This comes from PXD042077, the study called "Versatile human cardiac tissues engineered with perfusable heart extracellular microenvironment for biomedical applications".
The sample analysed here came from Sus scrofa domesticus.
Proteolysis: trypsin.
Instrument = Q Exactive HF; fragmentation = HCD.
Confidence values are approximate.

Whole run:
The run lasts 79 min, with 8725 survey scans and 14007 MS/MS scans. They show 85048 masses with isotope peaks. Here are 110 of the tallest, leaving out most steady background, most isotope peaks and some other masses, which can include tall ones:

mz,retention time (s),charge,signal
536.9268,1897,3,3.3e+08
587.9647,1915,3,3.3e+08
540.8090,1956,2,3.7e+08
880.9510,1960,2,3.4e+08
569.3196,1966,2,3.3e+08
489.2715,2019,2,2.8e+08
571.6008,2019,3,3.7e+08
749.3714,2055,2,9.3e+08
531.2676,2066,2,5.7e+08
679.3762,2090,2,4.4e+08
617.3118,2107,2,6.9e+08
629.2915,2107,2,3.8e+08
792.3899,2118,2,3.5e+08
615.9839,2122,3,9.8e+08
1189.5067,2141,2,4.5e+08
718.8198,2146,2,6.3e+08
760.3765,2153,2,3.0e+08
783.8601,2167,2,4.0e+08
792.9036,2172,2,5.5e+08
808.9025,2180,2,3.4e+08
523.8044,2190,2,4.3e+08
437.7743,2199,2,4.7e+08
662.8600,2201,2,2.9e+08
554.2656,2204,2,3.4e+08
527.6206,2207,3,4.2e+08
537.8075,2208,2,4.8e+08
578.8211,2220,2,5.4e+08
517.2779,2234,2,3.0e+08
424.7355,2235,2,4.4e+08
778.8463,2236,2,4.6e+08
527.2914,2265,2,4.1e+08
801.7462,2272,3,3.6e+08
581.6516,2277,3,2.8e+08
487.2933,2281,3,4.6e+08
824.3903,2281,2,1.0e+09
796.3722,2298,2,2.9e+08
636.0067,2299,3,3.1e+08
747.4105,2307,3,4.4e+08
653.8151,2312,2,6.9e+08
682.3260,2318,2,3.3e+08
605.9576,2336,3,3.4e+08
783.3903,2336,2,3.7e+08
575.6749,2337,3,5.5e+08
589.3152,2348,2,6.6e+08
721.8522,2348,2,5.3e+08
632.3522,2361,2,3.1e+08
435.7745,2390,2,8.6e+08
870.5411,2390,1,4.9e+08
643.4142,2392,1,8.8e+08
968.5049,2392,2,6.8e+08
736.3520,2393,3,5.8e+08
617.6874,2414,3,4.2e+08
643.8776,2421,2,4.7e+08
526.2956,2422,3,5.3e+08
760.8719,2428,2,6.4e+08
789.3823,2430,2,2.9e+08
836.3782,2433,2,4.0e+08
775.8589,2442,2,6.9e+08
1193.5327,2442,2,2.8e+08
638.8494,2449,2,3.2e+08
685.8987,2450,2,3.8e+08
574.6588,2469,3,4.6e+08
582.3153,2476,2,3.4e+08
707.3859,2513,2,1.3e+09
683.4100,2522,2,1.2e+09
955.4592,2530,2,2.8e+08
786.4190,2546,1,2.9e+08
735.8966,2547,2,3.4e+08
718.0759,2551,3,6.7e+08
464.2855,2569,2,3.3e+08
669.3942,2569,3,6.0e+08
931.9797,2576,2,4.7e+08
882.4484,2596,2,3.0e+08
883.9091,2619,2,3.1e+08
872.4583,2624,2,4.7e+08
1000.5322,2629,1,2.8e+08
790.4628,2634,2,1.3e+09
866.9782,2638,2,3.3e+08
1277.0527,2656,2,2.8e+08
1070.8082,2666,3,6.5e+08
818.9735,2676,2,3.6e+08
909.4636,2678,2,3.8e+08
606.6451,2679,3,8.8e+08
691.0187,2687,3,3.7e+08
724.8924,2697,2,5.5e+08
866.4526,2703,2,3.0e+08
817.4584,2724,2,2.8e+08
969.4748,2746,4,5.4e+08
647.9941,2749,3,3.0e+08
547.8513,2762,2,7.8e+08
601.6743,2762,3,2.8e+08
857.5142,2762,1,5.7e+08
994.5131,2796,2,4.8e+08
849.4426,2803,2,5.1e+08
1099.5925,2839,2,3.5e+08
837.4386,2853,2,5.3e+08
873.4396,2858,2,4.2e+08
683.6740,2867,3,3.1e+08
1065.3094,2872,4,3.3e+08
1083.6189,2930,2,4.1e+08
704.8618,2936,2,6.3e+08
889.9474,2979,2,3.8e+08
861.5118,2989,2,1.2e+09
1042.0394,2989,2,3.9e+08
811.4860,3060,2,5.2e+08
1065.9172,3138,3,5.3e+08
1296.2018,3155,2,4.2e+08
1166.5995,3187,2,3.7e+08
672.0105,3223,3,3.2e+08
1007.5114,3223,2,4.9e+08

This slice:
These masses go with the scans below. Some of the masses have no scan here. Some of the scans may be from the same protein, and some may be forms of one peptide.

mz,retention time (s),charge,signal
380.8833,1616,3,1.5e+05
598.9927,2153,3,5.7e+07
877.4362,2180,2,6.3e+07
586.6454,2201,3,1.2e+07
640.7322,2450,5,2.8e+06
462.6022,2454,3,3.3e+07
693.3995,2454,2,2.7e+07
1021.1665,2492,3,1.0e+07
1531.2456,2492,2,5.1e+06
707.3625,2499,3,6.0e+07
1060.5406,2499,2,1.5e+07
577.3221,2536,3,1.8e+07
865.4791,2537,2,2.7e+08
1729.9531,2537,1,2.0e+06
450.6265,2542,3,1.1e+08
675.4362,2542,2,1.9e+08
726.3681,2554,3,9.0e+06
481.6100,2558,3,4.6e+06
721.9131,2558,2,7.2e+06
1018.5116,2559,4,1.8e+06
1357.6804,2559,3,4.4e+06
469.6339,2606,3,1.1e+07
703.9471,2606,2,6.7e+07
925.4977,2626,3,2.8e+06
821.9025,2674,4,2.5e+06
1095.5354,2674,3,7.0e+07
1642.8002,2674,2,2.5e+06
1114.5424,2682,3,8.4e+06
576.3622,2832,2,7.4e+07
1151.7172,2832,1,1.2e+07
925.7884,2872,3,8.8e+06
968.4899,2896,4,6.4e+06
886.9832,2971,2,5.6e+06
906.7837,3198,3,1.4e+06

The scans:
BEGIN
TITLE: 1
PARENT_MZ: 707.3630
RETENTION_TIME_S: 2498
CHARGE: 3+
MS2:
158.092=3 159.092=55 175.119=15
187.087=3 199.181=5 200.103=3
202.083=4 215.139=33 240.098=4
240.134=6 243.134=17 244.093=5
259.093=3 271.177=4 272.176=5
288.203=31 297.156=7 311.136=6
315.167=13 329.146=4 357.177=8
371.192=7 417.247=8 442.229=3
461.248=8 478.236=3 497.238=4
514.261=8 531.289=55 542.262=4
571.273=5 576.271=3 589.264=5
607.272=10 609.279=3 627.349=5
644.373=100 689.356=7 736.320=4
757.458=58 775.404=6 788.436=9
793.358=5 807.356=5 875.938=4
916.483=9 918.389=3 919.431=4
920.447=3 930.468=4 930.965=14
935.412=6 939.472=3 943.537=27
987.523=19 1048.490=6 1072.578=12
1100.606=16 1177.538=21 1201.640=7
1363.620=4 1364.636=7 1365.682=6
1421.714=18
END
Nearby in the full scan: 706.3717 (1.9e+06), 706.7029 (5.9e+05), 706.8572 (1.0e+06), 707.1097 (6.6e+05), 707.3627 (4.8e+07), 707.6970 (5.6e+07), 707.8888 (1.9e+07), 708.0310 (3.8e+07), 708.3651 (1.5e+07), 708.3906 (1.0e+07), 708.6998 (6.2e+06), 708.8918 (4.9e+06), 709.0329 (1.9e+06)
Marked peaks: 158.092 is y1-NH3, 159.092 is imm. W, 175.119 is y1, 200.103 is internal-QA, 215.139 is a2, 243.134 is b2, 244.093 is internal-NE, 259.093 is internal-EE, 271.177 is y2-NH3, 288.203 is y2, 311.136 is internal-EQA-H2O, 329.146 is internal-EQA, 357.177 is internal-LNE, 371.192 is b3, 417.247 is y3, 442.229 is b4, 514.261 is y4-NH3, 531.289 is y4, 571.273 is b5, 627.349 is y5-NH3, 644.373 is y5, 757.458 is y6, 775.404 is y12++, 930.468 is y15-H2O++, 930.965 is y15-NH3++, 939.472 is y15++, 943.537 is y7, 1048.490 is b9, 1072.578 is y8, 1177.538 is b10, 1363.620 is b11, 1421.714 is y11
Rank 1: LEQAEKGYEEWLLNEIR
P(correct): 99%
Source protein: F-actin cross-linking protein (ACTN2, F1RHL9)
Further peaks fit a co-eluting peptide: NSILAQVLDQSAR [z=2] - 202.083 is b2, 315.167 is b3, 461.248 is y4, 576.271 is y5, 689.356 is y6, 916.483 is y8, 987.523 is y9, 1100.606 is y10

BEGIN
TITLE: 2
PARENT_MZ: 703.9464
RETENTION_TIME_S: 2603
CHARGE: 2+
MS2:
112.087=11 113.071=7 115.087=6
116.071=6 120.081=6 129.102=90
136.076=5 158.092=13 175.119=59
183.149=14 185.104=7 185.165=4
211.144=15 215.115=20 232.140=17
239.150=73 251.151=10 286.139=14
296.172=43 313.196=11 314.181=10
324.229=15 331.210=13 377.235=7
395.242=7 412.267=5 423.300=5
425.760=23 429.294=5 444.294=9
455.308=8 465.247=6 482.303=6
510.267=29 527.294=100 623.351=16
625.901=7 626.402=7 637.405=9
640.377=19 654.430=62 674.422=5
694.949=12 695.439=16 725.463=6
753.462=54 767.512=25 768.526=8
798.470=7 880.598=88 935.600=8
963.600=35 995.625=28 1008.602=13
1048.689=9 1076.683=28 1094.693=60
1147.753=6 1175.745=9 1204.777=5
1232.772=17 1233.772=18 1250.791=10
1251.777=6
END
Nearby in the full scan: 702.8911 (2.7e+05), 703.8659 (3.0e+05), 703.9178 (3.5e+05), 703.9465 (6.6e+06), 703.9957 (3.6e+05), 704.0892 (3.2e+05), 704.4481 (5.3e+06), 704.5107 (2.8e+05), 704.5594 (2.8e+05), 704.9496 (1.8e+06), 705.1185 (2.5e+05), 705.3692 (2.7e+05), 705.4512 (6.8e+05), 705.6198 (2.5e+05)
Marked peaks: 112.087 is imm. R-NH3, 129.102 is a1, 158.092 is y1-NH3, 175.119 is y1, 183.149 is internal-LP-CO, 211.144 is internal-LP, 215.115 is y2-NH3, 232.140 is y2, 296.172 is b2-NH3, 313.196 is b2, 314.181 is y3-NH3, 324.229 is internal-LLP, 331.210 is y3, 377.235 is b6++, 395.242 is b3-NH3, 412.267 is b3, 423.300 is internal-PLLV, 425.760 is b7++, 444.294 is y4, 482.303 is b8++, 510.267 is b4-NH3, 527.294 is b4, 623.351 is b5-NH3, 625.901 is y11++, 626.402 is y11++ iso1, 637.405 is y6-NH3, 640.377 is b5, 654.430 is y6, 695.439 is precursor-NH3++, 725.463 is a6, 753.462 is b6, 767.512 is y7, 880.598 is y8, 935.600 is a8, 963.600 is b8, 995.625 is y9, 1048.689 is a9, 1076.683 is b9, 1094.693 is y10, 1147.753 is a10, 1175.745 is b10, 1204.777 is a11, 1232.772 is b11, 1233.772 is y11-NH3, 1250.791 is y11
Rank 1: (cam)-VRVDLLPLLVGR
P(correct): 90%
Source protein: Protein-glutamine gamma-glutamyltransferase 2 (TGM2, A0A0B8RZZ6)

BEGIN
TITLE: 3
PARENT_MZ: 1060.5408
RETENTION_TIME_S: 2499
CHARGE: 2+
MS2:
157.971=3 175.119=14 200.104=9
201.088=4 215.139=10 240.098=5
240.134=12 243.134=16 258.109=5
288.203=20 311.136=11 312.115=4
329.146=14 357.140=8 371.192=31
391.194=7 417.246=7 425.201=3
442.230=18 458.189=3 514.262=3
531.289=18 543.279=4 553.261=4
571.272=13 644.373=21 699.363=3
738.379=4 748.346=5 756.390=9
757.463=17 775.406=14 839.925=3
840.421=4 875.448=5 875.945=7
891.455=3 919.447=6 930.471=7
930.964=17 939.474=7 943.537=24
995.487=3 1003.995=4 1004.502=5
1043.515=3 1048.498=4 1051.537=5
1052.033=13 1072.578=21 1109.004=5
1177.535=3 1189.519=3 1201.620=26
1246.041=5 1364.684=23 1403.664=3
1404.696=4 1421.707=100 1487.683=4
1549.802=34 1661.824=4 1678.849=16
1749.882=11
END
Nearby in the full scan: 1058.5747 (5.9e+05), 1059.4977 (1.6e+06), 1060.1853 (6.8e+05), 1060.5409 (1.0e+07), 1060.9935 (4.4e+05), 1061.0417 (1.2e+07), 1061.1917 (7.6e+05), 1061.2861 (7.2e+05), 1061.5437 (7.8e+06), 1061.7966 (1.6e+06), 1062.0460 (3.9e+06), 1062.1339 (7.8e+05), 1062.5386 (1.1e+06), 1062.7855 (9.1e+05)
Same neutral mass as scan 1, at another charge and at about the same time. The peaks in common include that scan's y4, y5, y6, y7, y8, y11, y12++ and y15++.
Marked peaks: 175.119 is y1, 200.104 is internal-QA, 201.088 is internal-AE, 215.139 is a2, 240.098 is internal-EQ-H2O, 243.134 is b2, 258.109 is internal-EQ, 288.203 is y2, 311.136 is internal-EQA-H2O, 329.146 is internal-EQA, 371.192 is b3, 417.246 is y3, 425.201 is b4-NH3, 442.230 is b4, 458.189 is internal-EQAE, 514.262 is y4-NH3, 531.289 is y4, 543.279 is a5, 553.261 is b5-H2O, 571.272 is b5, 644.373 is y5, 699.363 is b6, 738.379 is b7-H2O, 756.390 is b7, 757.463 is y6, 775.406 is y12++, 839.925 is y13++, 840.421 is y13++ iso1, 875.448 is y14++, 875.945 is y14++ iso1, 891.455 is a8, 919.447 is b8, 930.471 is y15-H2O++, 930.964 is y15-NH3++, 939.474 is y15++, 943.537 is y7, 995.487 is y16-NH3++, 1003.995 is y16++, 1004.502 is y16++ iso1, 1048.498 is b9, 1051.537 is precursor-H2O++, 1052.033 is precursor-NH3++, 1072.578 is y8, 1177.535 is b10, 1201.620 is y9, 1364.684 is y10, 1421.707 is y11, 1549.802 is y12, 1661.824 is y13-NH3, 1678.849 is y13, 1749.882 is y14
Rank 1: LEQAEKGYEEWLLNEIR
P(correct): 99%
Source protein: F-actin cross-linking protein (ACTN2, F1RHL9)

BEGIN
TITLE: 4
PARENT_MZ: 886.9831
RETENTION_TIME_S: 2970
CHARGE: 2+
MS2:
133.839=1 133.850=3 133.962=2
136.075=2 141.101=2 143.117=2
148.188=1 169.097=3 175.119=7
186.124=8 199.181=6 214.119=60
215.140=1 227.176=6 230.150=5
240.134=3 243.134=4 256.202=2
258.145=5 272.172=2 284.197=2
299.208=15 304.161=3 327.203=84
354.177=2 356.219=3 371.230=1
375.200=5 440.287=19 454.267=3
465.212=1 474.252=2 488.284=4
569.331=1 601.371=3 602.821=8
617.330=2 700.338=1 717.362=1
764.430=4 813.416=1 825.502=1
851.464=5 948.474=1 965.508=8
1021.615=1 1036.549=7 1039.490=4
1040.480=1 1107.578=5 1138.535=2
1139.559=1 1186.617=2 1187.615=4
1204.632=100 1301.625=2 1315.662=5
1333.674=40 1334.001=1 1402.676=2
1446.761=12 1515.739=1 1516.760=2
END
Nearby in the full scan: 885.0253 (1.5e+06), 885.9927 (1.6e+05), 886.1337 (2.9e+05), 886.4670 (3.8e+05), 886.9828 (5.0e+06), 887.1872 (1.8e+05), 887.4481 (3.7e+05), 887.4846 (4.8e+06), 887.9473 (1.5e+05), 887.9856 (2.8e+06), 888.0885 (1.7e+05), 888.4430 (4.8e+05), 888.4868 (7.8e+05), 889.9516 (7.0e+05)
Marked peaks: 136.075 is imm. Y, 141.101 is internal-PA-CO, 169.097 is internal-PA, 175.119 is y1, 186.124 is a2, 199.181 is internal-LL-CO, 214.119 is b2, 215.140 is internal-IE-CO, 227.176 is internal-LL, 240.134 is internal-PAA, 243.134 is internal-IE, 299.208 is a3, 304.161 is y2, 327.203 is b3, 354.177 is internal-PAAN, 356.219 is internal-LIE, 375.200 is y3, 440.287 is b4, 474.252 is y8-H2O++, 488.284 is y4, 569.331 is b5, 601.371 is y5, 602.821 is y11++, 764.430 is y6, 851.464 is y7, 948.474 is y8-NH3, 965.508 is y8, 1036.549 is y9, 1107.578 is y10, 1186.617 is y11-H2O, 1187.615 is y11-NH3, 1204.632 is y11, 1315.662 is y12-H2O, 1333.674 is y12, 1446.761 is y13
Rank 1: (carb)-GLLIEPAANSYLLAER
P(correct): 90%
Source protein: Protein-glutamine gamma-glutamyltransferase 2 (TGM2, A0A0B8RZZ6)

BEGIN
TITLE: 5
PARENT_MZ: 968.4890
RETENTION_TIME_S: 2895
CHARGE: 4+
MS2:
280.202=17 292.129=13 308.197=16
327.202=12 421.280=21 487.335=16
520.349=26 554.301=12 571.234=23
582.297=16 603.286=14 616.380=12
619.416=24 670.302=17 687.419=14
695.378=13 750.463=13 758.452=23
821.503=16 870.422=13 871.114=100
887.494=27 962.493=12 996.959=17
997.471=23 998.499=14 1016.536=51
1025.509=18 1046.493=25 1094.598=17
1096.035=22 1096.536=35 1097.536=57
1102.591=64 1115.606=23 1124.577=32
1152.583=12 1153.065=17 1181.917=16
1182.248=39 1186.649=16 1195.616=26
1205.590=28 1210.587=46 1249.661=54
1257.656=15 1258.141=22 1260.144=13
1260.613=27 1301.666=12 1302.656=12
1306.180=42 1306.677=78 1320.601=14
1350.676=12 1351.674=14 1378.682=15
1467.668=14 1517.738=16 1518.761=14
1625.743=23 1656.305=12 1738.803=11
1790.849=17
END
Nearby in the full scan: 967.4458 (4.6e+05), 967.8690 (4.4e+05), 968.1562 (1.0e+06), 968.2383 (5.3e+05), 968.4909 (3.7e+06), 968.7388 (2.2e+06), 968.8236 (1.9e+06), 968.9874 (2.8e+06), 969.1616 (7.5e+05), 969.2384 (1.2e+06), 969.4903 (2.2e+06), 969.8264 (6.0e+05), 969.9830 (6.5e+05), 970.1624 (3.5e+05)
Marked peaks: 327.202 is b4, 603.286 is y9++, 1097.536 is y19++, 1153.065 is y20-H2O++, 1181.917 is y32+++, 1182.248 is y32+++ iso1, 1205.590 is y9, 1210.587 is y21++, 1320.601 is y10, 1467.668 is y11, 1625.743 is y13, 1656.305 is y29-NH3++, 1738.803 is y14
Rank 1: AALAGGTTMIIDHVVPEPGTSLLSAFDQWREWADSK with an M+1 precursor
P(correct): 60%
Source protein: Dihydropyrimidinase-related protein 2 (DPYSL2, F1RJT3), if the peptide is right

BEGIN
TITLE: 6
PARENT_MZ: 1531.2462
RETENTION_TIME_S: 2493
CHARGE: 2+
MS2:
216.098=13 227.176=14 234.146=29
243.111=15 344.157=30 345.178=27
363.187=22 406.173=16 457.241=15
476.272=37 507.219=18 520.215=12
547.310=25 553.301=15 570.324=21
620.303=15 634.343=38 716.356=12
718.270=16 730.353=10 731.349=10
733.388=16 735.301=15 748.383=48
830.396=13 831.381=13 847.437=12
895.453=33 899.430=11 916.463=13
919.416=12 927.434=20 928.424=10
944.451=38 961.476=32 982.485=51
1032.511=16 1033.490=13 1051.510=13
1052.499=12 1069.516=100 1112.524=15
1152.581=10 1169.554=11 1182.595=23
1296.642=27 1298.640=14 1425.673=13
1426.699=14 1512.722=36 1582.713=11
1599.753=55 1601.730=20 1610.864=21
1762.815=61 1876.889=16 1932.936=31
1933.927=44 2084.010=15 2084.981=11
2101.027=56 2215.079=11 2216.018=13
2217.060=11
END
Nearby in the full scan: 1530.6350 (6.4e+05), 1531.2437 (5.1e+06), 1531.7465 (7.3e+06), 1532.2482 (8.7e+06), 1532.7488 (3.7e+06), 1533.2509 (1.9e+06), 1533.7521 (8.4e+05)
Marked peaks: 216.098 is internal-TN, 227.176 is b2, 234.146 is y2, 243.111 is internal-NQ, 344.157 is internal-TNQ, 345.178 is y3-H2O, 363.187 is y3, 406.173 is internal-NQY, 457.241 is internal-ITNQ, 476.272 is y4, 507.219 is internal-TNQY, 520.215 is internal-NQYN, 547.310 is y5, 553.301 is b5-NH3, 570.324 is b5, 634.343 is y6, 716.356 is b6-NH3, 731.349 is y7-NH3, 733.388 is b6, 748.383 is y7, 830.396 is b7-NH3, 847.437 is b7, 895.453 is y8, 944.451 is b8-NH3, 961.476 is b8, 982.485 is y9, 1051.510 is y10-H2O, 1052.499 is y10-NH3, 1069.516 is y10, 1169.554 is b11-NH3, 1182.595 is y11, 1296.642 is y12, 1425.673 is y13, 1512.722 is y14, 1582.713 is y15-NH3, 1599.753 is y15, 1762.815 is y16, 1932.936 is y18, 1933.927 is y18 iso1, 2101.027 is y20, 2215.079 is y21
Rank 1: IITNQYNNPAGLYSSENISSFNSALESK
P(correct): 99%
Source protein: PDZ and LIM domain 1 (PDLIM1, A0A8D1IC98)

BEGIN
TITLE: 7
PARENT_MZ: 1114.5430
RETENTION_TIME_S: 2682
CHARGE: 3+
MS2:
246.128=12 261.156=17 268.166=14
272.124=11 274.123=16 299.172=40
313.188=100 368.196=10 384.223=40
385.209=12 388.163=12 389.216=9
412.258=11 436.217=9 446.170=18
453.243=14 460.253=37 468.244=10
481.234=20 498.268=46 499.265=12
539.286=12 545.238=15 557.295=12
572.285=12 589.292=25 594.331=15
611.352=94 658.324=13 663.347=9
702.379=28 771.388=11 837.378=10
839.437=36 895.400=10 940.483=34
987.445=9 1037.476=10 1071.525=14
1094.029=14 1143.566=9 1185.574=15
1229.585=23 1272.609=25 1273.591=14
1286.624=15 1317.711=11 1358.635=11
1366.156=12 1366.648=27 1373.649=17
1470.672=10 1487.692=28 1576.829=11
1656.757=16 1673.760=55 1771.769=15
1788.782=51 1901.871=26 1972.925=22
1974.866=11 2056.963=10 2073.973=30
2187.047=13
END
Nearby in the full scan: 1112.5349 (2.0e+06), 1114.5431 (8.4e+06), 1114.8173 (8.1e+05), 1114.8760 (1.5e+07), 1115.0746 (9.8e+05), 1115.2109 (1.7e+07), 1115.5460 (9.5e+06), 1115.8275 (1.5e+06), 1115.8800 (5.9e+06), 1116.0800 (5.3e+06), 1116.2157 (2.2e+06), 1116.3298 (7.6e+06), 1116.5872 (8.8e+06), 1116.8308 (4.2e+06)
Marked peaks: 246.128 is internal-LC(cam)-CO, 261.156 is y2, 272.124 is internal-GDV, 274.123 is internal-LC(cam), 299.172 is internal-IAN, 313.188 is b3, 384.223 is b4, 385.209 is internal-IGDV, 388.163 is internal-NLC(cam), 389.216 is y3, 412.258 is internal-IANL, 446.170 is internal-C(cam)IGD, 460.253 is y4, 481.234 is b5-NH3, 498.268 is b5, 589.292 is y5, 594.331 is b6-NH3, 611.352 is b6, 702.379 is y6, 771.388 is b7, 837.378 is y15++, 839.437 is y7, 940.483 is y8, 1037.476 is y19++, 1071.525 is y9, 1094.029 is y20++, 1143.566 is y21++, 1185.574 is y10, 1229.585 is y23++, 1272.609 is y11, 1366.156 is y25++, 1366.648 is y25++ iso1, 1373.649 is y12, 1470.672 is y13-NH3, 1487.692 is y13, 1656.757 is y15-NH3, 1673.760 is y15, 1771.769 is y16-NH3, 1788.782 is y16, 1901.871 is y17, 1972.925 is y18, 2073.973 is y19, 2187.047 is y20
Rank 1: (cam)-AAIANLC(cam)IGDVITAIDGENTSNMTHLEAQNK
P(correct): 70%
Source protein: PDZ and LIM domain 1 (PDLIM1, A0A8D1IC98), if the peptide is right

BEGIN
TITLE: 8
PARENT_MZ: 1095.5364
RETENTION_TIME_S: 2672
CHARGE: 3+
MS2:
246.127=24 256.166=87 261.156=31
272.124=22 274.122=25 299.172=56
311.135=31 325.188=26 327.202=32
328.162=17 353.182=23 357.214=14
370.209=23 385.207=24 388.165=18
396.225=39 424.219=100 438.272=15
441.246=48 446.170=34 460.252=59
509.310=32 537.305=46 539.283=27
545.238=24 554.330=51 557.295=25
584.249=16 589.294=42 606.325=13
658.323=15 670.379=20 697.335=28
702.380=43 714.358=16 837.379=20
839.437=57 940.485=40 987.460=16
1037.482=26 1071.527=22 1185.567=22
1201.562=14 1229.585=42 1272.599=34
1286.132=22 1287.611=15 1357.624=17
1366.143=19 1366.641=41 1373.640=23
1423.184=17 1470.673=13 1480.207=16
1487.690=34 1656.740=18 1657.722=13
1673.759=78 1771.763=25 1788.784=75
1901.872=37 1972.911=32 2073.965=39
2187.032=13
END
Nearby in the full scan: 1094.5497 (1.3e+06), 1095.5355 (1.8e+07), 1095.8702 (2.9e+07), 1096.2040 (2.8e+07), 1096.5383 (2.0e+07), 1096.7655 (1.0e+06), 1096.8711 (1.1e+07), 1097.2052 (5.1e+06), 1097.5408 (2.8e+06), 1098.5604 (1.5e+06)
Marked peaks: 246.127 is internal-LC(cam)-CO, 256.166 is b3, 261.156 is y2, 272.124 is internal-GDV, 274.122 is internal-LC(cam), 299.172 is internal-IAN, 327.202 is b4, 370.209 is internal-AIAN, 385.207 is internal-IGDV, 388.165 is internal-NLC(cam), 424.219 is b5-NH3, 441.246 is b5, 446.170 is internal-C(cam)IGD, 460.252 is y4, 537.305 is b6-NH3, 554.330 is b6, 589.294 is y5, 697.335 is b7-NH3, 702.380 is y6, 714.358 is b7, 837.379 is y15++, 839.437 is y7, 940.485 is y8, 1037.482 is y19++, 1071.527 is y9, 1185.567 is y10, 1229.585 is y23++, 1272.599 is y11, 1286.132 is y24++, 1357.624 is y25-NH3++, 1366.143 is y25++, 1366.641 is y25++ iso1, 1373.640 is y12, 1470.673 is y13-NH3, 1487.690 is y13, 1656.740 is y15-NH3, 1673.759 is y15, 1771.763 is y16-NH3, 1788.784 is y16, 1901.872 is y17, 1972.911 is y18, 2073.965 is y19, 2187.032 is y20
Rank 1: AAIANLC(cam)IGDVITAIDGENTSNMTHLEAQNK
P(correct): 99%
Source protein: PDZ and LIM domain 1 (PDLIM1, A0A8D1IC98)

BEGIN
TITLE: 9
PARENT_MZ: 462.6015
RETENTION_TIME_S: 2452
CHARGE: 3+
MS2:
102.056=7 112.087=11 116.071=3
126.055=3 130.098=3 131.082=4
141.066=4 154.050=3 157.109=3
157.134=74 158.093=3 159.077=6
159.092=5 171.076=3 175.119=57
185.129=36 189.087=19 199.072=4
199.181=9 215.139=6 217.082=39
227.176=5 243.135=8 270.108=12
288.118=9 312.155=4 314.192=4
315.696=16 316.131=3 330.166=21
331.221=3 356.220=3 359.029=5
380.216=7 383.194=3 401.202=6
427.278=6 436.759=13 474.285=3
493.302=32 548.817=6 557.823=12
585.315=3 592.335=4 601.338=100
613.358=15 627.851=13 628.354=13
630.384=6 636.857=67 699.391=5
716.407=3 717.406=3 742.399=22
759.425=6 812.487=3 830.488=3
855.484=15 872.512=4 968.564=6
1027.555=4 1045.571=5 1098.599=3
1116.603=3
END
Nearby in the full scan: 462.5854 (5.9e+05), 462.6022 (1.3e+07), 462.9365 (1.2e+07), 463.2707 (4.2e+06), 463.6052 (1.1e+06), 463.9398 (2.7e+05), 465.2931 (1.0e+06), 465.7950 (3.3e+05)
Marked peaks: 102.056 is imm. E, 112.087 is imm. R-NH3, 131.082 is internal-AS-CO, 141.066 is internal-AS-H2O, 157.109 is y1-H2O, 157.134 is a2, 158.093 is y1-NH3, 159.077 is internal-AS, 159.092 is imm. W, 175.119 is y1, 185.129 is b2, 189.087 is internal-SE-CO, 199.072 is internal-SE-H2O, 199.181 is internal-LL-CO, 215.139 is internal-EL-CO, 217.082 is internal-SE, 227.176 is internal-LL, 243.135 is internal-EL, 270.108 is internal-ASE-H2O, 288.118 is internal-ASE, 312.155 is internal-SEL-H2O, 314.192 is y2-NH3, 315.696 is y4++, 316.131 is internal-EW, 330.166 is internal-SEL, 331.221 is y2, 356.220 is internal-ELL, 380.216 is y5++, 383.194 is b4-H2O, 401.202 is b4, 427.278 is y3-NH3, 436.759 is y6++, 493.302 is y7++, 548.817 is y8-H2O++, 557.823 is y8++, 585.315 is internal-EWIR, 592.335 is y9-H2O++, 601.338 is y9++, 613.358 is y4-NH3, 627.851 is y10-H2O++, 628.354 is y10-H2O++ iso1, 630.384 is y4, 636.857 is y10++, 742.399 is y5-NH3, 759.425 is y5, 855.484 is y6-NH3, 872.512 is y6, 968.564 is y7-NH3
Rank 1: LASELLEWIRR
P(correct): 99%
Source protein: F-actin cross-linking protein (ACTN2, F1RHL9)

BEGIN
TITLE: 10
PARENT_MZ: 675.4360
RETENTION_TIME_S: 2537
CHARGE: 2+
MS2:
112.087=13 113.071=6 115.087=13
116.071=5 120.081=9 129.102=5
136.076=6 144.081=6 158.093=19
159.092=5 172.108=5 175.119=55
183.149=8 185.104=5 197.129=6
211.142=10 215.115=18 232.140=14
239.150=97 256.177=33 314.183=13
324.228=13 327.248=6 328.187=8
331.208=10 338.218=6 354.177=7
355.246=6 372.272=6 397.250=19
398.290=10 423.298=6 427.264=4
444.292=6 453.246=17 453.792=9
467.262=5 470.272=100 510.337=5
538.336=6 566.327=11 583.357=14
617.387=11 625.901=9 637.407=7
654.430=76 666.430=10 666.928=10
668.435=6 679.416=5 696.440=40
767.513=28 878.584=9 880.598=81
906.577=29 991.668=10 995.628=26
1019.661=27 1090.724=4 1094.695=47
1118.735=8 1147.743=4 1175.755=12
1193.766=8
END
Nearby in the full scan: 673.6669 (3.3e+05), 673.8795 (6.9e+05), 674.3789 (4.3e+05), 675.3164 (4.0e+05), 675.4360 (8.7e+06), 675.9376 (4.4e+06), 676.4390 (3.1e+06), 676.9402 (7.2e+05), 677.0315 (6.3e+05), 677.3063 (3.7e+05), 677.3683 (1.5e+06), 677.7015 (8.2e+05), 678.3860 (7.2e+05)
Compared with scan 2, the neutral mass is about 57.02 Da lighter. Recurring here: that scan's y3, y4, y6, y7, y8, y9, y10 and y11++. Moved by the same mass: scan 2's b2 to 256.177, b3 to 355.246, b4 to 470.272, b5 to 583.357, b6 to 696.440.
Marked peaks: 112.087 is imm. R-NH3, 158.093 is y1-NH3, 175.119 is y1, 183.149 is internal-LP-CO, 211.142 is internal-LP, 215.115 is y2-NH3, 232.140 is y2, 239.150 is b2-NH3, 256.177 is b2, 314.183 is y3-NH3, 324.228 is internal-LLP, 327.248 is a3, 328.187 is internal-VDL, 331.208 is y3, 338.218 is b3-NH3, 355.246 is b3, 397.250 is b7++, 423.298 is internal-PLLV, 427.264 is y4-NH3, 444.292 is y4, 453.246 is b4-NH3, 453.792 is b8++, 470.272 is b4, 510.337 is b9++, 566.327 is b5-NH3, 583.357 is b5, 617.387 is y11-NH3++, 625.901 is y11++, 637.407 is y6-NH3, 654.430 is y6, 666.430 is precursor-H2O++, 666.928 is precursor-NH3++, 679.416 is b6-NH3, 696.440 is b6, 767.513 is y7, 878.584 is a8, 880.598 is y8, 906.577 is b8, 991.668 is a9, 995.628 is y9, 1019.661 is b9, 1094.695 is y10, 1118.735 is b10, 1175.755 is b11
Rank 1: VRVDLLPLLVGR
P(correct): 99%
Source protein: Protein-glutamine gamma-glutamyltransferase 2 (TGM2, A0A0B8RZZ6)

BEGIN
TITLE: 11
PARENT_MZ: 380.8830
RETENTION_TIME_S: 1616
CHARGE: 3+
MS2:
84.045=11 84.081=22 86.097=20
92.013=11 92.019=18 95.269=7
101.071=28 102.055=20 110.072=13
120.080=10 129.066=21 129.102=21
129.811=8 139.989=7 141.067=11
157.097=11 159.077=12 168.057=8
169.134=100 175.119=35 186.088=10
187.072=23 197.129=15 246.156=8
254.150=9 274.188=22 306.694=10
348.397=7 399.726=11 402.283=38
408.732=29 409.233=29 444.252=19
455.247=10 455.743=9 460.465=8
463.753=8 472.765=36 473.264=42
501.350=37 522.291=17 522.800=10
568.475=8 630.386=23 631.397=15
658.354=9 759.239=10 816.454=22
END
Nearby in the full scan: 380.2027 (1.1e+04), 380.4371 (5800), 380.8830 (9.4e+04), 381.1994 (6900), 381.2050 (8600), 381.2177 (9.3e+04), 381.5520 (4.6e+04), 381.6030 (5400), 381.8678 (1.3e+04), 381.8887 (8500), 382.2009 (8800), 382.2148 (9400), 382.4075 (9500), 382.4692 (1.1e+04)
Marked peaks: 84.045 is imm. E-H2O, 84.081 is imm. K-NH3, 101.071 is internal-GA-CO, 102.055 is imm. E, 129.066 is internal-GA, 129.102 is internal-VG-CO, 157.097 is internal-VG, 159.077 is internal-GE-CO, 169.134 is a2, 175.119 is y1, 186.088 is internal-GAG, 187.072 is internal-GE, 197.129 is b2, 254.150 is b3, 274.188 is y2, 306.694 is y5-H2O++, 399.726 is y7-H2O++, 402.283 is y3, 408.732 is y7++, 409.233 is y7++ iso1, 444.252 is y8++, 463.753 is y9-H2O++, 472.765 is y9++, 473.264 is y9++ iso1, 501.350 is y4, 522.291 is y10++, 630.386 is y5, 816.454 is y7
Rank 1: PVGAGEEVKVR
P(correct): 99%
Source protein: Protein-glutamine gamma-glutamyltransferase 2 (TGM2, A0A0B8RZZ6)

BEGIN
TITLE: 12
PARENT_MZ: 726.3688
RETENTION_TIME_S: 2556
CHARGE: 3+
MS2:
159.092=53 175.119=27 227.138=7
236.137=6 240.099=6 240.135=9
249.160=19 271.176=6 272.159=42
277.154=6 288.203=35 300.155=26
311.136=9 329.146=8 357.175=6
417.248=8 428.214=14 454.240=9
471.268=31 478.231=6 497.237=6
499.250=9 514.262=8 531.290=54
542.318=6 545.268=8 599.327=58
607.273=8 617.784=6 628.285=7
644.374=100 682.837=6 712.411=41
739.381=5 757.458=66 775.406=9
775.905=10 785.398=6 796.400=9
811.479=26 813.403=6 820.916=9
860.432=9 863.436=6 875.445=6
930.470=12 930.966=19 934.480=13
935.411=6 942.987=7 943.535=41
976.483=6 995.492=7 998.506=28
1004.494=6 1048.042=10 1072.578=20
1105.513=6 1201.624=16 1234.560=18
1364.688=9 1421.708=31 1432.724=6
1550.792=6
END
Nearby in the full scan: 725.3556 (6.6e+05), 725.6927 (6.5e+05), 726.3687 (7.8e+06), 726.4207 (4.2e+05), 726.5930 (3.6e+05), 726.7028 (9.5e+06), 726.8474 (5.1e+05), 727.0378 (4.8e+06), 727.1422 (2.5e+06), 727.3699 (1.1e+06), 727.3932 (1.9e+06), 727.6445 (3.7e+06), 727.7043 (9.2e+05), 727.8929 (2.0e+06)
Against scan 1, the neutral mass is about 57.02 Da heavier. Recurring here: that scan's y3, y4, y5, y6, y7, y8, y11 and y12++. Shifted by that mass: scan 1's b2 to 300.155, b3 to 428.214, b4 to 499.250, b9 to 1105.513, b10 to 1234.560.
Marked peaks: 159.092 is imm. W, 175.119 is y1, 271.176 is y2-NH3, 272.159 is a2, 288.203 is y2, 300.155 is b2, 311.136 is internal-EQA-H2O, 329.146 is internal-EQA, 357.175 is internal-LNE, 417.248 is y3, 428.214 is b3, 478.231 is internal-EKGY, 499.250 is b4, 514.262 is y4-NH3, 531.290 is y4, 617.784 is b10++, 644.374 is y5, 757.458 is y6, 775.406 is y12++, 775.905 is y12++ iso1, 813.403 is b7, 875.445 is y14++, 930.470 is y15-H2O++, 930.966 is y15-NH3++, 943.535 is y7, 976.483 is b8, 1072.578 is y8, 1105.513 is b9, 1201.624 is y9, 1234.560 is b10, 1364.688 is y10, 1421.708 is y11
Rank 1: (cam)-LEQAEKGYEEWLLNEIR
P(correct): 70%
Source protein: F-actin cross-linking protein (ACTN2, F1RHL9), if the peptide is right

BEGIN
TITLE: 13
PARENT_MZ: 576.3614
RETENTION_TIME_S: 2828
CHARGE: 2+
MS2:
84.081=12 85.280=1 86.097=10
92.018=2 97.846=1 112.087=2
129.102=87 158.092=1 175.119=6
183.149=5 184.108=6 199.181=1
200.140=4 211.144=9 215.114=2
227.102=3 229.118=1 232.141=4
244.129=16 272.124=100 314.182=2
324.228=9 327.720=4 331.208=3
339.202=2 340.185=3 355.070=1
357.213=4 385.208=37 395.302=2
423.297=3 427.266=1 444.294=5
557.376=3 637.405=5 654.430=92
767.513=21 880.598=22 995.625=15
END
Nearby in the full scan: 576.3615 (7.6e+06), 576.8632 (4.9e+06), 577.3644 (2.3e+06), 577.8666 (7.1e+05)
Compared with scan 10, the neutral mass is about 198.15 Da lighter. Shared peaks include scan 10's y1, y2, y3, y4, y6, y7, y8 and y9. Shifted by that mass: scan 10's b4 to 272.124 (b2 here), b5 to 385.208 (b3 here).
Marked peaks: 86.097 is imm. L/I, 112.087 is imm. R-NH3, 129.102 is a1, 158.092 is y1-NH3, 175.119 is y1, 183.149 is internal-LP-CO, 211.144 is internal-LP, 215.114 is y2-NH3, 229.118 is internal-DL, 232.141 is y2, 244.129 is a2, 272.124 is b2, 314.182 is y3-NH3, 324.228 is internal-LLP, 327.720 is y6++, 331.208 is y3, 357.213 is a3, 385.208 is b3, 423.297 is internal-PLLV, 427.266 is y4-NH3, 444.294 is y4, 557.376 is y5, 637.405 is y6-NH3, 654.430 is y6, 767.513 is y7, 880.598 is y8, 995.625 is y9
Rank 1: (cam)-VDLLPLLVGR
P(correct): 90%
Source protein: Protein-glutamine gamma-glutamyltransferase 2 (TGM2, A0A0B8RZZ6)

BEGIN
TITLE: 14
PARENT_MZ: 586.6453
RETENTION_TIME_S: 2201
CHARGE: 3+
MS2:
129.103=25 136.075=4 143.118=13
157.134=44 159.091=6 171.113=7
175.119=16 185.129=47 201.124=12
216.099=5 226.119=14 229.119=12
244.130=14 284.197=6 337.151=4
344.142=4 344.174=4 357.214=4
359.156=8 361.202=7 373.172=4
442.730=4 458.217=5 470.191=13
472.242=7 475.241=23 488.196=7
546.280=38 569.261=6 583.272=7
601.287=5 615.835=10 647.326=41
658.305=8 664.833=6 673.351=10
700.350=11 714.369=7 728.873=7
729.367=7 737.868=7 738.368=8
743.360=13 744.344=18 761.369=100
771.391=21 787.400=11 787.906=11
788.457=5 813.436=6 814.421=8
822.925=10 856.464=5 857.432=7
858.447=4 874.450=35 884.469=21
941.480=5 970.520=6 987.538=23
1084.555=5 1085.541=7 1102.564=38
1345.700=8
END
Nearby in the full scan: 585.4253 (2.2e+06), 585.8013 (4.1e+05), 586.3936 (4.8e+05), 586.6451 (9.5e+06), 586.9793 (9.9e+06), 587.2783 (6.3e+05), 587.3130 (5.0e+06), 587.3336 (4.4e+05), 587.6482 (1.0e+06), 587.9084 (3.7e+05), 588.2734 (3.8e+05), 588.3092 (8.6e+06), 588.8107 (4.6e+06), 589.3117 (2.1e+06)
Marked peaks: 143.118 is internal-AV-CO, 157.134 is a2, 159.091 is imm. W, 171.113 is internal-AV, 175.119 is y1, 185.129 is b2, 201.124 is internal-VE-CO, 216.099 is internal-NT, 229.119 is internal-VE, 244.130 is internal-DK, 284.197 is b3, 344.174 is y2-NH3, 357.214 is internal-KDL, 359.156 is internal-DKD, 361.202 is y2, 373.172 is internal-EDK, 458.217 is y3-NH3, 472.242 is internal-VEDK, 475.241 is y3, 488.196 is internal-EDKD, 546.280 is y4, 615.835 is y10++, 647.326 is y5, 664.833 is y11-NH3++, 673.351 is y11++, 737.868 is y12++, 738.368 is y12++ iso1, 743.360 is y6-H2O, 744.344 is y6-NH3, 761.369 is y6, 771.391 is b7, 787.400 is y13++, 787.906 is y13++ iso1, 822.925 is y14++, 857.432 is y7-NH3, 874.450 is y7, 884.469 is b8, 970.520 is y8-NH3, 987.538 is y8, 1084.555 is y9-H2O, 1085.541 is y9-NH3, 1102.564 is y9, 1345.700 is y11
Rank 1: IAVEDKDLINTANWR
P(correct): 99%
Source protein: Desmocollin 2 (DSC2, A0A8D1HXR8)

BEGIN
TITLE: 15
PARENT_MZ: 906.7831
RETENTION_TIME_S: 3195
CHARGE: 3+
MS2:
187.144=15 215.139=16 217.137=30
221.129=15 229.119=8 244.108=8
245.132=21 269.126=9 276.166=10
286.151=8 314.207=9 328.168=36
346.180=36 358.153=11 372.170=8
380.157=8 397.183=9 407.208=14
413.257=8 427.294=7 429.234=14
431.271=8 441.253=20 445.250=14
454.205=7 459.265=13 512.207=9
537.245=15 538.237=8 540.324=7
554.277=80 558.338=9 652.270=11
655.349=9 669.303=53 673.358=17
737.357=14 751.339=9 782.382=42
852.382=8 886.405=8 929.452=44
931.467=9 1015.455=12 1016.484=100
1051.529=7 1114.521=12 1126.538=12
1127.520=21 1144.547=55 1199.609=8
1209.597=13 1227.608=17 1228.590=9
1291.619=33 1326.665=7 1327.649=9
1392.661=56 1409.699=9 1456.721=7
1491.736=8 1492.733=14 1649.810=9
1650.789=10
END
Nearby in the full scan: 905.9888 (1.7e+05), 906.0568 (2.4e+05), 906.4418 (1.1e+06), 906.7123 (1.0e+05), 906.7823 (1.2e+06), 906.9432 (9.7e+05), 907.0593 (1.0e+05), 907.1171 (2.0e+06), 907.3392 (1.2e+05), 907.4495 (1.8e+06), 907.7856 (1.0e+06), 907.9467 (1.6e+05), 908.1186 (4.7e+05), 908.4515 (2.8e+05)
Marked peaks: 187.144 is internal-TL-CO, 215.139 is internal-TL, 217.137 is a2, 229.119 is internal-ID, 245.132 is b2, 269.126 is y4-NH3++, 276.166 is y2, 314.207 is internal-TLV, 328.168 is b3-H2O, 346.180 is b3, 397.183 is internal-PNGQ, 407.208 is y3, 429.234 is internal-TLVD, 431.271 is a4, 441.253 is b4-H2O, 445.250 is internal-MTLV, 454.205 is internal-PNGQG, 459.265 is b4, 537.245 is y4-NH3, 540.324 is b5-H2O, 554.277 is y4, 558.338 is b5, 652.270 is y5-NH3, 655.349 is b6-H2O, 669.303 is y5, 673.358 is b6, 737.357 is y12-H2O++, 782.382 is y6, 929.452 is y7, 1016.484 is y8, 1051.529 is b10-H2O, 1127.520 is y9-NH3, 1144.547 is y9, 1199.609 is a12, 1209.597 is b12-H2O, 1227.608 is b12, 1228.590 is y22-H2O++, 1291.619 is y10, 1326.665 is b13, 1392.661 is y11, 1409.699 is b14-H2O, 1491.736 is y12, 1492.733 is y12 iso1, 1649.810 is y14
Rank 1: IMTLVDPNGQGTVTFQSFIDFMTR
P(correct): 99%
Source protein: F-actin cross-linking protein (ACTN2, F1RHL9)

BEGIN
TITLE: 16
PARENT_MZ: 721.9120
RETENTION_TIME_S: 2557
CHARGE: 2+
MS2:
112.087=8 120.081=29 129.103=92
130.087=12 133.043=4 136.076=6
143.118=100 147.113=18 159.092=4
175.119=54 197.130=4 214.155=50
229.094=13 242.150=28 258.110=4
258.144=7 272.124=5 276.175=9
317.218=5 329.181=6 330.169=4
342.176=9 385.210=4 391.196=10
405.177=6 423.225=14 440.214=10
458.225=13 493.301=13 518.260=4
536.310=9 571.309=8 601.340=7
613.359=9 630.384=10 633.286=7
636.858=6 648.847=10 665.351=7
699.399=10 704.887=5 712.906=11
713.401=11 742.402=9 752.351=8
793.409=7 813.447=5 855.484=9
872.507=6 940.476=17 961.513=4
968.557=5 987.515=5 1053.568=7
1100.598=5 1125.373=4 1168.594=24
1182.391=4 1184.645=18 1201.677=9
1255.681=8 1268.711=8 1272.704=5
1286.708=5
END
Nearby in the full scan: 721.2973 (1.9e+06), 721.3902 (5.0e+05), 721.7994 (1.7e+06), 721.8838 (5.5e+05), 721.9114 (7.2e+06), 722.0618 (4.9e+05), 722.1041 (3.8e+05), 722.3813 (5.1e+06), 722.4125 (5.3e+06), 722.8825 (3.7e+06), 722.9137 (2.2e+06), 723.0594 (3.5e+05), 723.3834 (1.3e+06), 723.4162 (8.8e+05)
Relative to scan 9, the neutral mass is about 57.03 Da heavier. Recurring here: that scan's y1, y4, y6, y7++, y9++ and y10++. Moved by the same mass: scan 9's b2 to 242.150, b4 to 458.225.
Marked peaks: 112.087 is imm. R-NH3, 143.118 is a1, 159.092 is imm. W, 175.119 is y1, 214.155 is a2, 242.150 is b2, 329.181 is b3, 330.169 is internal-SEL, 440.214 is b4-H2O, 458.225 is b4, 493.301 is y7++, 571.309 is b5, 601.340 is y9++, 613.359 is y4-NH3, 630.384 is y4, 636.858 is y10++, 712.906 is precursor-H2O++, 713.401 is precursor-NH3++, 742.402 is y5-NH3, 855.484 is y6-NH3, 872.507 is y6, 968.557 is y7-NH3, 1184.645 is y9-NH3, 1201.677 is y9, 1255.681 is y10-NH3, 1268.711 is b10, 1272.704 is y10
Rank 1: (cam)-LASELLEWIRR
P(correct): 90%
Source protein: F-actin cross-linking protein (ACTN2, F1RHL9)

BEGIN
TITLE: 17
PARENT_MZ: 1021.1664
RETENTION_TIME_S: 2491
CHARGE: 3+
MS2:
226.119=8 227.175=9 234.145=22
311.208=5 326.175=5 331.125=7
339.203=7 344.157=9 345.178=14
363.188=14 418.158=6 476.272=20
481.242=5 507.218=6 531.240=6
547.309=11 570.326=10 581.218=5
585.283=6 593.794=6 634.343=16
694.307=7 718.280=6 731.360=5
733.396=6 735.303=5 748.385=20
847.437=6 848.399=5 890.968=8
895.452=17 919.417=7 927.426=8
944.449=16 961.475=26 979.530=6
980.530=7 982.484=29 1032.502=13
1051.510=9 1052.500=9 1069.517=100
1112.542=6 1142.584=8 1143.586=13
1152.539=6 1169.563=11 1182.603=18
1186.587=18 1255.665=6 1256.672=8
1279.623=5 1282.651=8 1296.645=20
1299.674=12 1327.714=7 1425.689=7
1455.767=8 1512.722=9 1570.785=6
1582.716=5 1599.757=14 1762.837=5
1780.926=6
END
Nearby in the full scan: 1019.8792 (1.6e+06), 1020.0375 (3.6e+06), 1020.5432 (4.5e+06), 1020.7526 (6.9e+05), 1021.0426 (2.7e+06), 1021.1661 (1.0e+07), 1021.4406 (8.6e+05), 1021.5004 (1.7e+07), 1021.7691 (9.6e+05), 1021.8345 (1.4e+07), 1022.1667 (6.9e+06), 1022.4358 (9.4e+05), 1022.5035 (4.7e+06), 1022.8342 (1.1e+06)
Same neutral mass as scan 6, at another charge and at about the same time. Shared peaks include that scan's y8, y9, y10, y11, y12, y13, y14 and y15.
Marked peaks: 226.119 is internal-PAG, 227.175 is b2, 234.145 is y2, 331.125 is internal-SEN, 339.203 is internal-PAGL, 344.157 is internal-TNQ, 345.178 is y3-H2O, 363.188 is y3, 418.158 is internal-SSEN, 476.272 is y4, 507.218 is internal-TNQY, 547.309 is y5, 570.326 is b5, 634.343 is y6, 731.360 is y7-NH3, 733.396 is b6, 748.385 is y7, 847.437 is b7, 895.452 is y8, 944.449 is b8-NH3, 961.475 is b8, 982.484 is y9, 1051.510 is y10-H2O, 1052.500 is y10-NH3, 1069.517 is y10, 1112.542 is b10-NH3, 1169.563 is b11-NH3, 1182.603 is y11, 1186.587 is b11, 1279.623 is y12-NH3, 1282.651 is b12-NH3, 1296.645 is y12, 1299.674 is b12, 1425.689 is y13, 1512.722 is y14, 1582.716 is y15-NH3, 1599.757 is y15
Rank 1: IITNQYNNPAGLYSSENISSFNSALESK
P(correct): 99%
Source protein: PDZ and LIM domain 1 (PDLIM1, A0A8D1IC98)

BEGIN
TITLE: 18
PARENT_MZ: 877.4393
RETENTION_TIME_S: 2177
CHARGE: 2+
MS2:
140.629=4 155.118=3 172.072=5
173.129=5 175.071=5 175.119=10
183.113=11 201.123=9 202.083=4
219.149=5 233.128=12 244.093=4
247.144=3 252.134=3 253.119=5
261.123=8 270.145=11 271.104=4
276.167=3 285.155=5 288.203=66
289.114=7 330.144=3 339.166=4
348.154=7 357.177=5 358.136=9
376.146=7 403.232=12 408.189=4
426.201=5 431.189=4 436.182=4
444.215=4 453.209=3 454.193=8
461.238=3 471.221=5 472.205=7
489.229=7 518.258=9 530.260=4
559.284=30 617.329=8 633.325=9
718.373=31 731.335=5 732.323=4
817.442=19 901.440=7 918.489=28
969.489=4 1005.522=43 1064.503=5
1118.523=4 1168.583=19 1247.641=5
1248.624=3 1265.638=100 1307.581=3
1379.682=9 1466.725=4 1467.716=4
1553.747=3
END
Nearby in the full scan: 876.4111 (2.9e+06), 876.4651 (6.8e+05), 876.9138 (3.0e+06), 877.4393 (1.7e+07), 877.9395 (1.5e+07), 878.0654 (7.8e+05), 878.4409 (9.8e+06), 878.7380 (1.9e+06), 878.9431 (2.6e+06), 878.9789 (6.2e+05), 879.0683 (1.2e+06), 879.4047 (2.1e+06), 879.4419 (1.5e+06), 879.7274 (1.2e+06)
Marked peaks: 173.129 is a2, 175.071 is internal-SS, 175.119 is y1, 183.113 is b2-H2O, 201.123 is b2, 202.083 is internal-SN, 233.128 is internal-PY-CO, 261.123 is internal-PY, 270.145 is b3-H2O, 271.104 is internal-SSN-H2O, 288.203 is y2, 289.114 is internal-SSN, 330.144 is internal-PYS-H2O, 348.154 is internal-PYS, 357.177 is b4-H2O, 376.146 is internal-SSSN, 403.232 is y3, 461.238 is a5, 471.221 is b5-H2O, 472.205 is b5-NH3, 489.229 is b5, 518.258 is y4, 617.329 is y5, 633.325 is y11++, 718.373 is y6, 731.335 is b7-H2O, 732.323 is b7-NH3, 817.442 is y7, 918.489 is y8, 1005.522 is y9, 1168.583 is y10, 1265.638 is y11, 1379.682 is y12, 1466.725 is y13, 1467.716 is y13 iso1, 1553.747 is y14
Rank 1: ISSSNPYSTVTVDDIR
P(correct): 99%
Source protein: F-actin cross-linking protein (ACTN2, F1RHL9)
Further peaks fit a co-eluting peptide: VFAENEYGIGDPGETR [z=2] - 247.144 is b2, 276.167 is y2, 559.284 is y5, 901.440 is y9, 1064.503 is y10, 1307.581 is y12

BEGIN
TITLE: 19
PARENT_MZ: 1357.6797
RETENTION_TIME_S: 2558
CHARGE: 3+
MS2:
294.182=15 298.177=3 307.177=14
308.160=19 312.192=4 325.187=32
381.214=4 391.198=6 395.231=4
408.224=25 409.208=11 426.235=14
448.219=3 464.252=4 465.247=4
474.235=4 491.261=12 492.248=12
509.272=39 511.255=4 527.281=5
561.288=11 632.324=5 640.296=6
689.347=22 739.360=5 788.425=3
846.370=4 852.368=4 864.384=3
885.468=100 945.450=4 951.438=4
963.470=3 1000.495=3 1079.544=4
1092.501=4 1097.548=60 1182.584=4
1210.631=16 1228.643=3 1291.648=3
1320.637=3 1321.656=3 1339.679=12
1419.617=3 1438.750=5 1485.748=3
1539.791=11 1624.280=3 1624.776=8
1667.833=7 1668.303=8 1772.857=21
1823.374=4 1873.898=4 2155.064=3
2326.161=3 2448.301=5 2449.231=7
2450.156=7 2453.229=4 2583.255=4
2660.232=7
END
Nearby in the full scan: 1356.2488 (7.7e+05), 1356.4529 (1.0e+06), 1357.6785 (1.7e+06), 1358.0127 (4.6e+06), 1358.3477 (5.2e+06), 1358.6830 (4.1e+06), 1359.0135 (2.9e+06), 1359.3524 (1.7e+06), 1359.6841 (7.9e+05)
Marked peaks: 294.182 is internal-PLT-H2O, 298.177 is internal-PLS, 307.177 is b3-H2O, 308.160 is b3-NH3, 312.192 is internal-PLT, 325.187 is b3, 408.224 is b4-H2O, 409.208 is b4-NH3, 426.235 is b4, 509.272 is b5-H2O, 511.255 is internal-PVGAGE, 527.281 is b5, 561.288 is y5, 632.324 is y6, 689.347 is y7, 788.425 is y8, 885.468 is y9, 1000.495 is y10, 1079.544 is y11-H2O, 1097.548 is y11, 1210.631 is y12, 1291.648 is y25++, 1321.656 is y13-H2O, 1339.679 is y13, 1438.750 is y14, 1539.791 is y15, 1624.280 is y31++, 1624.776 is y31++ iso1, 1772.857 is y34++, 1823.374 is y35++, 1873.898 is y36++, 2155.064 is y20, 2453.229 is y24
Rank 1: NPLTTPLSGC(cam)TFTVEGAGLTEEQKTVEIPDPVGAGEEVK
P(correct): 99%
Source protein: Protein-glutamine gamma-glutamyltransferase 2 (TGM2, A0A0B8RZZ6)

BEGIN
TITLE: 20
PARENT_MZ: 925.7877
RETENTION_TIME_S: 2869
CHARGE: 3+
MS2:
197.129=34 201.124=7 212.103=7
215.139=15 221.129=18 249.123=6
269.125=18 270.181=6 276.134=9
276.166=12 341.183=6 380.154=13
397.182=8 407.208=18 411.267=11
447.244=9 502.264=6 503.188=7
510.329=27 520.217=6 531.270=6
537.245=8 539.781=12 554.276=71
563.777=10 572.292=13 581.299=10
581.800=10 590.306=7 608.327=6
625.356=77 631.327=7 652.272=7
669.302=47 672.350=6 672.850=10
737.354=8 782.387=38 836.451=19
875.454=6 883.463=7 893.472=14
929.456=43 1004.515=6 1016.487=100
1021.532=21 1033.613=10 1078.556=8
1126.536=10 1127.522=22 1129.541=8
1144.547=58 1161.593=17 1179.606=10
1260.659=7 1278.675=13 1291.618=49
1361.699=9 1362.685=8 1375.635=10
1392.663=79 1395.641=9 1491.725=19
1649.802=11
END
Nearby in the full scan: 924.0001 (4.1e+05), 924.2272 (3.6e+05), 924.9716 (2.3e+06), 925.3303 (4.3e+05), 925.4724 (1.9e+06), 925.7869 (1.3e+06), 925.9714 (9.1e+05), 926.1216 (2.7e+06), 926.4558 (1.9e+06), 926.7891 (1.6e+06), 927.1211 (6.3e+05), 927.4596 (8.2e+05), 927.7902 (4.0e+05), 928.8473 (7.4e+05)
Marked peaks: 197.129 is internal-TL-H2O, 201.124 is internal-TV, 212.103 is internal-PN, 215.139 is internal-TL, 221.129 is internal-TF-CO, 249.123 is internal-TF, 269.125 is y4-NH3++, 276.134 is internal-FQ, 276.166 is y2, 397.182 is internal-PNGQ, 407.208 is y3, 537.245 is y4-NH3, 554.276 is y4, 563.777 is y9-H2O++, 652.272 is y5-NH3, 669.302 is y5, 782.387 is y6, 929.456 is y7, 1016.487 is y8, 1127.522 is y9-NH3, 1144.547 is y9, 1291.618 is y10, 1375.635 is y11-NH3, 1392.663 is y11, 1491.725 is y12, 1649.802 is y14
Rank 1: IM(cam)TLVDPNGQGTVTFQSFIDFMTR
P(correct): 35%
Not ruled out: (cam)-IMTLVDPNGQGTVTFQSFIDFMTR 30%; IMTLVD(cam)PNGQGTVTFQSFIDFMTR 5%
The peaks do not settle the modification site.
Source protein: F-actin cross-linking protein (ACTN2, F1RHL9), if the peptide is right

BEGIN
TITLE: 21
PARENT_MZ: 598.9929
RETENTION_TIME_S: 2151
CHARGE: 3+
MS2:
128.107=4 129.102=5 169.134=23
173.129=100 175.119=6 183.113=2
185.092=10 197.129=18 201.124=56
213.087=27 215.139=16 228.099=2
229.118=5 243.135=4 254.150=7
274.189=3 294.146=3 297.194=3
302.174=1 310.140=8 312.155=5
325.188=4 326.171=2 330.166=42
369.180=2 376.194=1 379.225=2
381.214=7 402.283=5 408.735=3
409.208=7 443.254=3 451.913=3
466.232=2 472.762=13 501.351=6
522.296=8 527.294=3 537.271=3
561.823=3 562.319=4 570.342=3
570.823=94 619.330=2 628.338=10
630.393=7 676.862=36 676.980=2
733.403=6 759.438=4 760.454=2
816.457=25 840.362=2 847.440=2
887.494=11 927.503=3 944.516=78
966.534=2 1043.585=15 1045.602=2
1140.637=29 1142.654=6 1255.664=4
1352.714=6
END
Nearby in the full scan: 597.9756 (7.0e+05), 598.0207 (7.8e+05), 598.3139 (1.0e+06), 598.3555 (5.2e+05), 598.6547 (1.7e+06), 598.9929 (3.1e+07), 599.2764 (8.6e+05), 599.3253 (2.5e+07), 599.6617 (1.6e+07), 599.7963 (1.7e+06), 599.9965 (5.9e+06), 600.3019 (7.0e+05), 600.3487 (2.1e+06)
Compared with scan 11, this peptide measures about 654.33 Da heavier. Recurring here: that scan's y2, y3, y4, y5, y7, y7++, y9++ and y10++.
Marked peaks: 169.134 is internal-PV-CO, 173.129 is a2, 175.119 is y1, 183.113 is b2-H2O, 185.092 is internal-PD-CO, 197.129 is internal-PV, 201.124 is b2, 213.087 is internal-PD, 215.139 is internal-EI-CO, 229.118 is internal-VE, 243.135 is internal-EI, 254.150 is internal-PVG, 274.189 is y2, 302.174 is a3, 310.140 is internal-PDP, 312.155 is b3-H2O, 325.188 is internal-PVGA, 326.171 is internal-IPD, 330.166 is b3, 369.180 is internal-DPVG, 402.283 is y3, 408.735 is y7++, 409.208 is internal-PDPV, 443.254 is b4, 466.232 is internal-PDPVG, 472.762 is y9++, 501.351 is y4, 522.296 is y10++, 537.271 is internal-PDPVGA, 561.823 is y11-H2O++, 570.823 is y11++, 619.330 is y12-H2O++, 628.338 is y12++, 630.393 is y5, 676.862 is y13++, 733.403 is y14++, 759.438 is y6, 816.457 is y7, 887.494 is y8, 944.516 is y9, 1043.585 is y10, 1140.637 is y11, 1255.664 is y12, 1352.714 is y13
Rank 1: TVEIPDPVGAGEEVKVR
P(correct): 99%
Source protein: Protein-glutamine gamma-glutamyltransferase 2 (TGM2, A0A0B8RZZ6)

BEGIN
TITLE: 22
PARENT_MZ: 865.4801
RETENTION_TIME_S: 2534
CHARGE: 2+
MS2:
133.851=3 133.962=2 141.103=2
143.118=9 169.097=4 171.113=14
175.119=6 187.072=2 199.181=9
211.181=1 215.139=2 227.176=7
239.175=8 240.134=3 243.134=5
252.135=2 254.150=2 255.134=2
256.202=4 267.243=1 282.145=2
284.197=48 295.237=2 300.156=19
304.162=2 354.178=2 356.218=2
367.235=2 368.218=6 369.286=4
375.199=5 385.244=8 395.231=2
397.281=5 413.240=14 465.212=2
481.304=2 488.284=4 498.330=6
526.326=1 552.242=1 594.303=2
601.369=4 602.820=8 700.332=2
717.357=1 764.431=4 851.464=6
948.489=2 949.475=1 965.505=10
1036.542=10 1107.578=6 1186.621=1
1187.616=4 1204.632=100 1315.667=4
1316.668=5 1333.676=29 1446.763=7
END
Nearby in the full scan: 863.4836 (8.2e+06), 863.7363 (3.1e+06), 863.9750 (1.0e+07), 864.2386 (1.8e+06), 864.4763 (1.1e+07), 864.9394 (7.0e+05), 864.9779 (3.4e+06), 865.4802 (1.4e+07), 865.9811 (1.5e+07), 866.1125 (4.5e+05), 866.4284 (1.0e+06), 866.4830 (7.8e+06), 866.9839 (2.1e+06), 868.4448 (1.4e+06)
Compared with scan 4, this peptide measures about 43.01 Da lighter. Shared peaks include that scan's y7, y8, y9, y10, y11, y11++, y12 and y13. Moved by the same mass: that scan's b2 to 171.113, b3 to 284.197, b4 to 397.281, b5 to 526.326.
Marked peaks: 141.103 is internal-PA-CO, 143.118 is a2, 169.097 is internal-PA, 171.113 is b2, 175.119 is y1, 199.181 is internal-LL-CO, 215.139 is internal-IE-CO, 227.176 is internal-LL, 240.134 is internal-PAA, 243.134 is internal-IE, 256.202 is a3, 284.197 is b3, 304.162 is y2, 354.178 is internal-PAAN, 356.218 is internal-LIE, 369.286 is a4, 375.199 is y3, 397.281 is b4, 488.284 is y4, 498.330 is a5, 526.326 is b5, 594.303 is y11-NH3++, 601.369 is y5, 602.820 is y11++, 764.431 is y6, 851.464 is y7, 965.505 is y8, 1036.542 is y9, 1107.578 is y10, 1186.621 is y11-H2O, 1187.616 is y11-NH3, 1204.632 is y11, 1315.667 is y12-H2O, 1316.668 is y12-H2O iso1, 1333.676 is y12, 1446.763 is y13
Rank 1: GLLIEPAANSYLLAER
P(correct): 99%
Source protein: Protein-glutamine gamma-glutamyltransferase 2 (TGM2, A0A0B8RZZ6)

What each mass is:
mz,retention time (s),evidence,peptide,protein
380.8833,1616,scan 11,PVGAGEEVKVR,TGM2
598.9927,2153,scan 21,TVEIPDPVGAGEEVKVR,TGM2
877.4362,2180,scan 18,ISSSNPYSTVTVDDIR,ACTN2
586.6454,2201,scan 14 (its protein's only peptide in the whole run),IAVEDKDLINTANWR,DSC2 (rests on one peptide)
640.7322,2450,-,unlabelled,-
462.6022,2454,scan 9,LASELLEWIRR,ACTN2
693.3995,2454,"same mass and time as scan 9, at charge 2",LASELLEWIRR,ACTN2
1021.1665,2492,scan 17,IITNQYNNPAGLYSSENISSFNSALESK,PDLIM1
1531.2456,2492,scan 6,IITNQYNNPAGLYSSENISSFNSALESK,PDLIM1
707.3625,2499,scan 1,LEQAEKGYEEWLLNEIR,ACTN2
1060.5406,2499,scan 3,LEQAEKGYEEWLLNEIR,ACTN2
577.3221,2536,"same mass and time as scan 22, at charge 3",GLLIEPAANSYLLAER,TGM2
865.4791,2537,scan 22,GLLIEPAANSYLLAER,TGM2
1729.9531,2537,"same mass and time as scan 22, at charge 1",GLLIEPAANSYLLAER,TGM2
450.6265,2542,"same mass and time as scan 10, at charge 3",VRVDLLPLLVGR,TGM2
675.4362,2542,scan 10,VRVDLLPLLVGR,TGM2
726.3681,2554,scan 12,(cam)-LEQAEKGYEEWLLNEIR (uncertain),"ACTN2, if the peptide is right"
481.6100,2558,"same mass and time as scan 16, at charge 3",(cam)-LASELLEWIRR,ACTN2
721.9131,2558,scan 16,(cam)-LASELLEWIRR,ACTN2
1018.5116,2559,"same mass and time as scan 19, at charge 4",NPLTTPLSGC(cam)TFTVEGAGLTEEQKTVEIPDPVGAGEEVK,TGM2
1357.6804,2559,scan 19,NPLTTPLSGC(cam)TFTVEGAGLTEEQKTVEIPDPVGAGEEVK,TGM2
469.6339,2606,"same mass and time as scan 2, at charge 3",(cam)-VRVDLLPLLVGR,TGM2
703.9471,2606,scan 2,(cam)-VRVDLLPLLVGR,TGM2
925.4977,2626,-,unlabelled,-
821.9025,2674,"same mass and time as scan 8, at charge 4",AAIANLC(cam)IGDVITAIDGENTSNMTHLEAQNK,PDLIM1
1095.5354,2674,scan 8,AAIANLC(cam)IGDVITAIDGENTSNMTHLEAQNK,PDLIM1
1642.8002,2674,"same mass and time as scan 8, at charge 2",AAIANLC(cam)IGDVITAIDGENTSNMTHLEAQNK,PDLIM1
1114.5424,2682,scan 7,(cam)-AAIANLC(cam)IGDVITAIDGENTSNMTHLEAQNK (uncertain),"PDLIM1, if the peptide is right"
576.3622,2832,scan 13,(cam)-VDLLPLLVGR,TGM2
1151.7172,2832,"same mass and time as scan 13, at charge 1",(cam)-VDLLPLLVGR,TGM2
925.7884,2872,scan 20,IM(cam)TLVDPNGQGTVTFQSFIDFMTR (only a guess),"ACTN2, if the peptide is right"
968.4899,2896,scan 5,AALAGGTTMIIDHVVPEPGTSLLSAFDQWREWADSK with an M+1 precursor (uncertain),"DPYSL2, if the peptide is right"
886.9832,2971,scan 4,(carb)-GLLIEPAANSYLLAER,TGM2
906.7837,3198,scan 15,IMTLVDPNGQGTVTFQSFIDFMTR,ACTN2

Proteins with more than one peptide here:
- Scans 1, 3, 9, 15, 16 and 18: 4 peptides of F-actin cross-linking protein (ACTN2, F1RHL9). These scans cover residues 289-299, 378-394, 593-608 and 797-820 of its 894 residues. Scans 12 and 20 may belong here too.
- Scans 2, 4, 10, 11, 13, 19, 21 and 22: 6 peptides of Protein-glutamine gamma-glutamyltransferase 2 (TGM2, A0A0B8RZZ6). These scans cover residues 565-580 and 611-661 of its 687 residues.
- Scans 6, 8 and 17: 2 peptides of PDZ and LIM domain 1 (PDLIM1, A0A8D1IC98). These scans cover residues 210-240 and 310-337 of its 500 residues. Scan 7 may belong here too.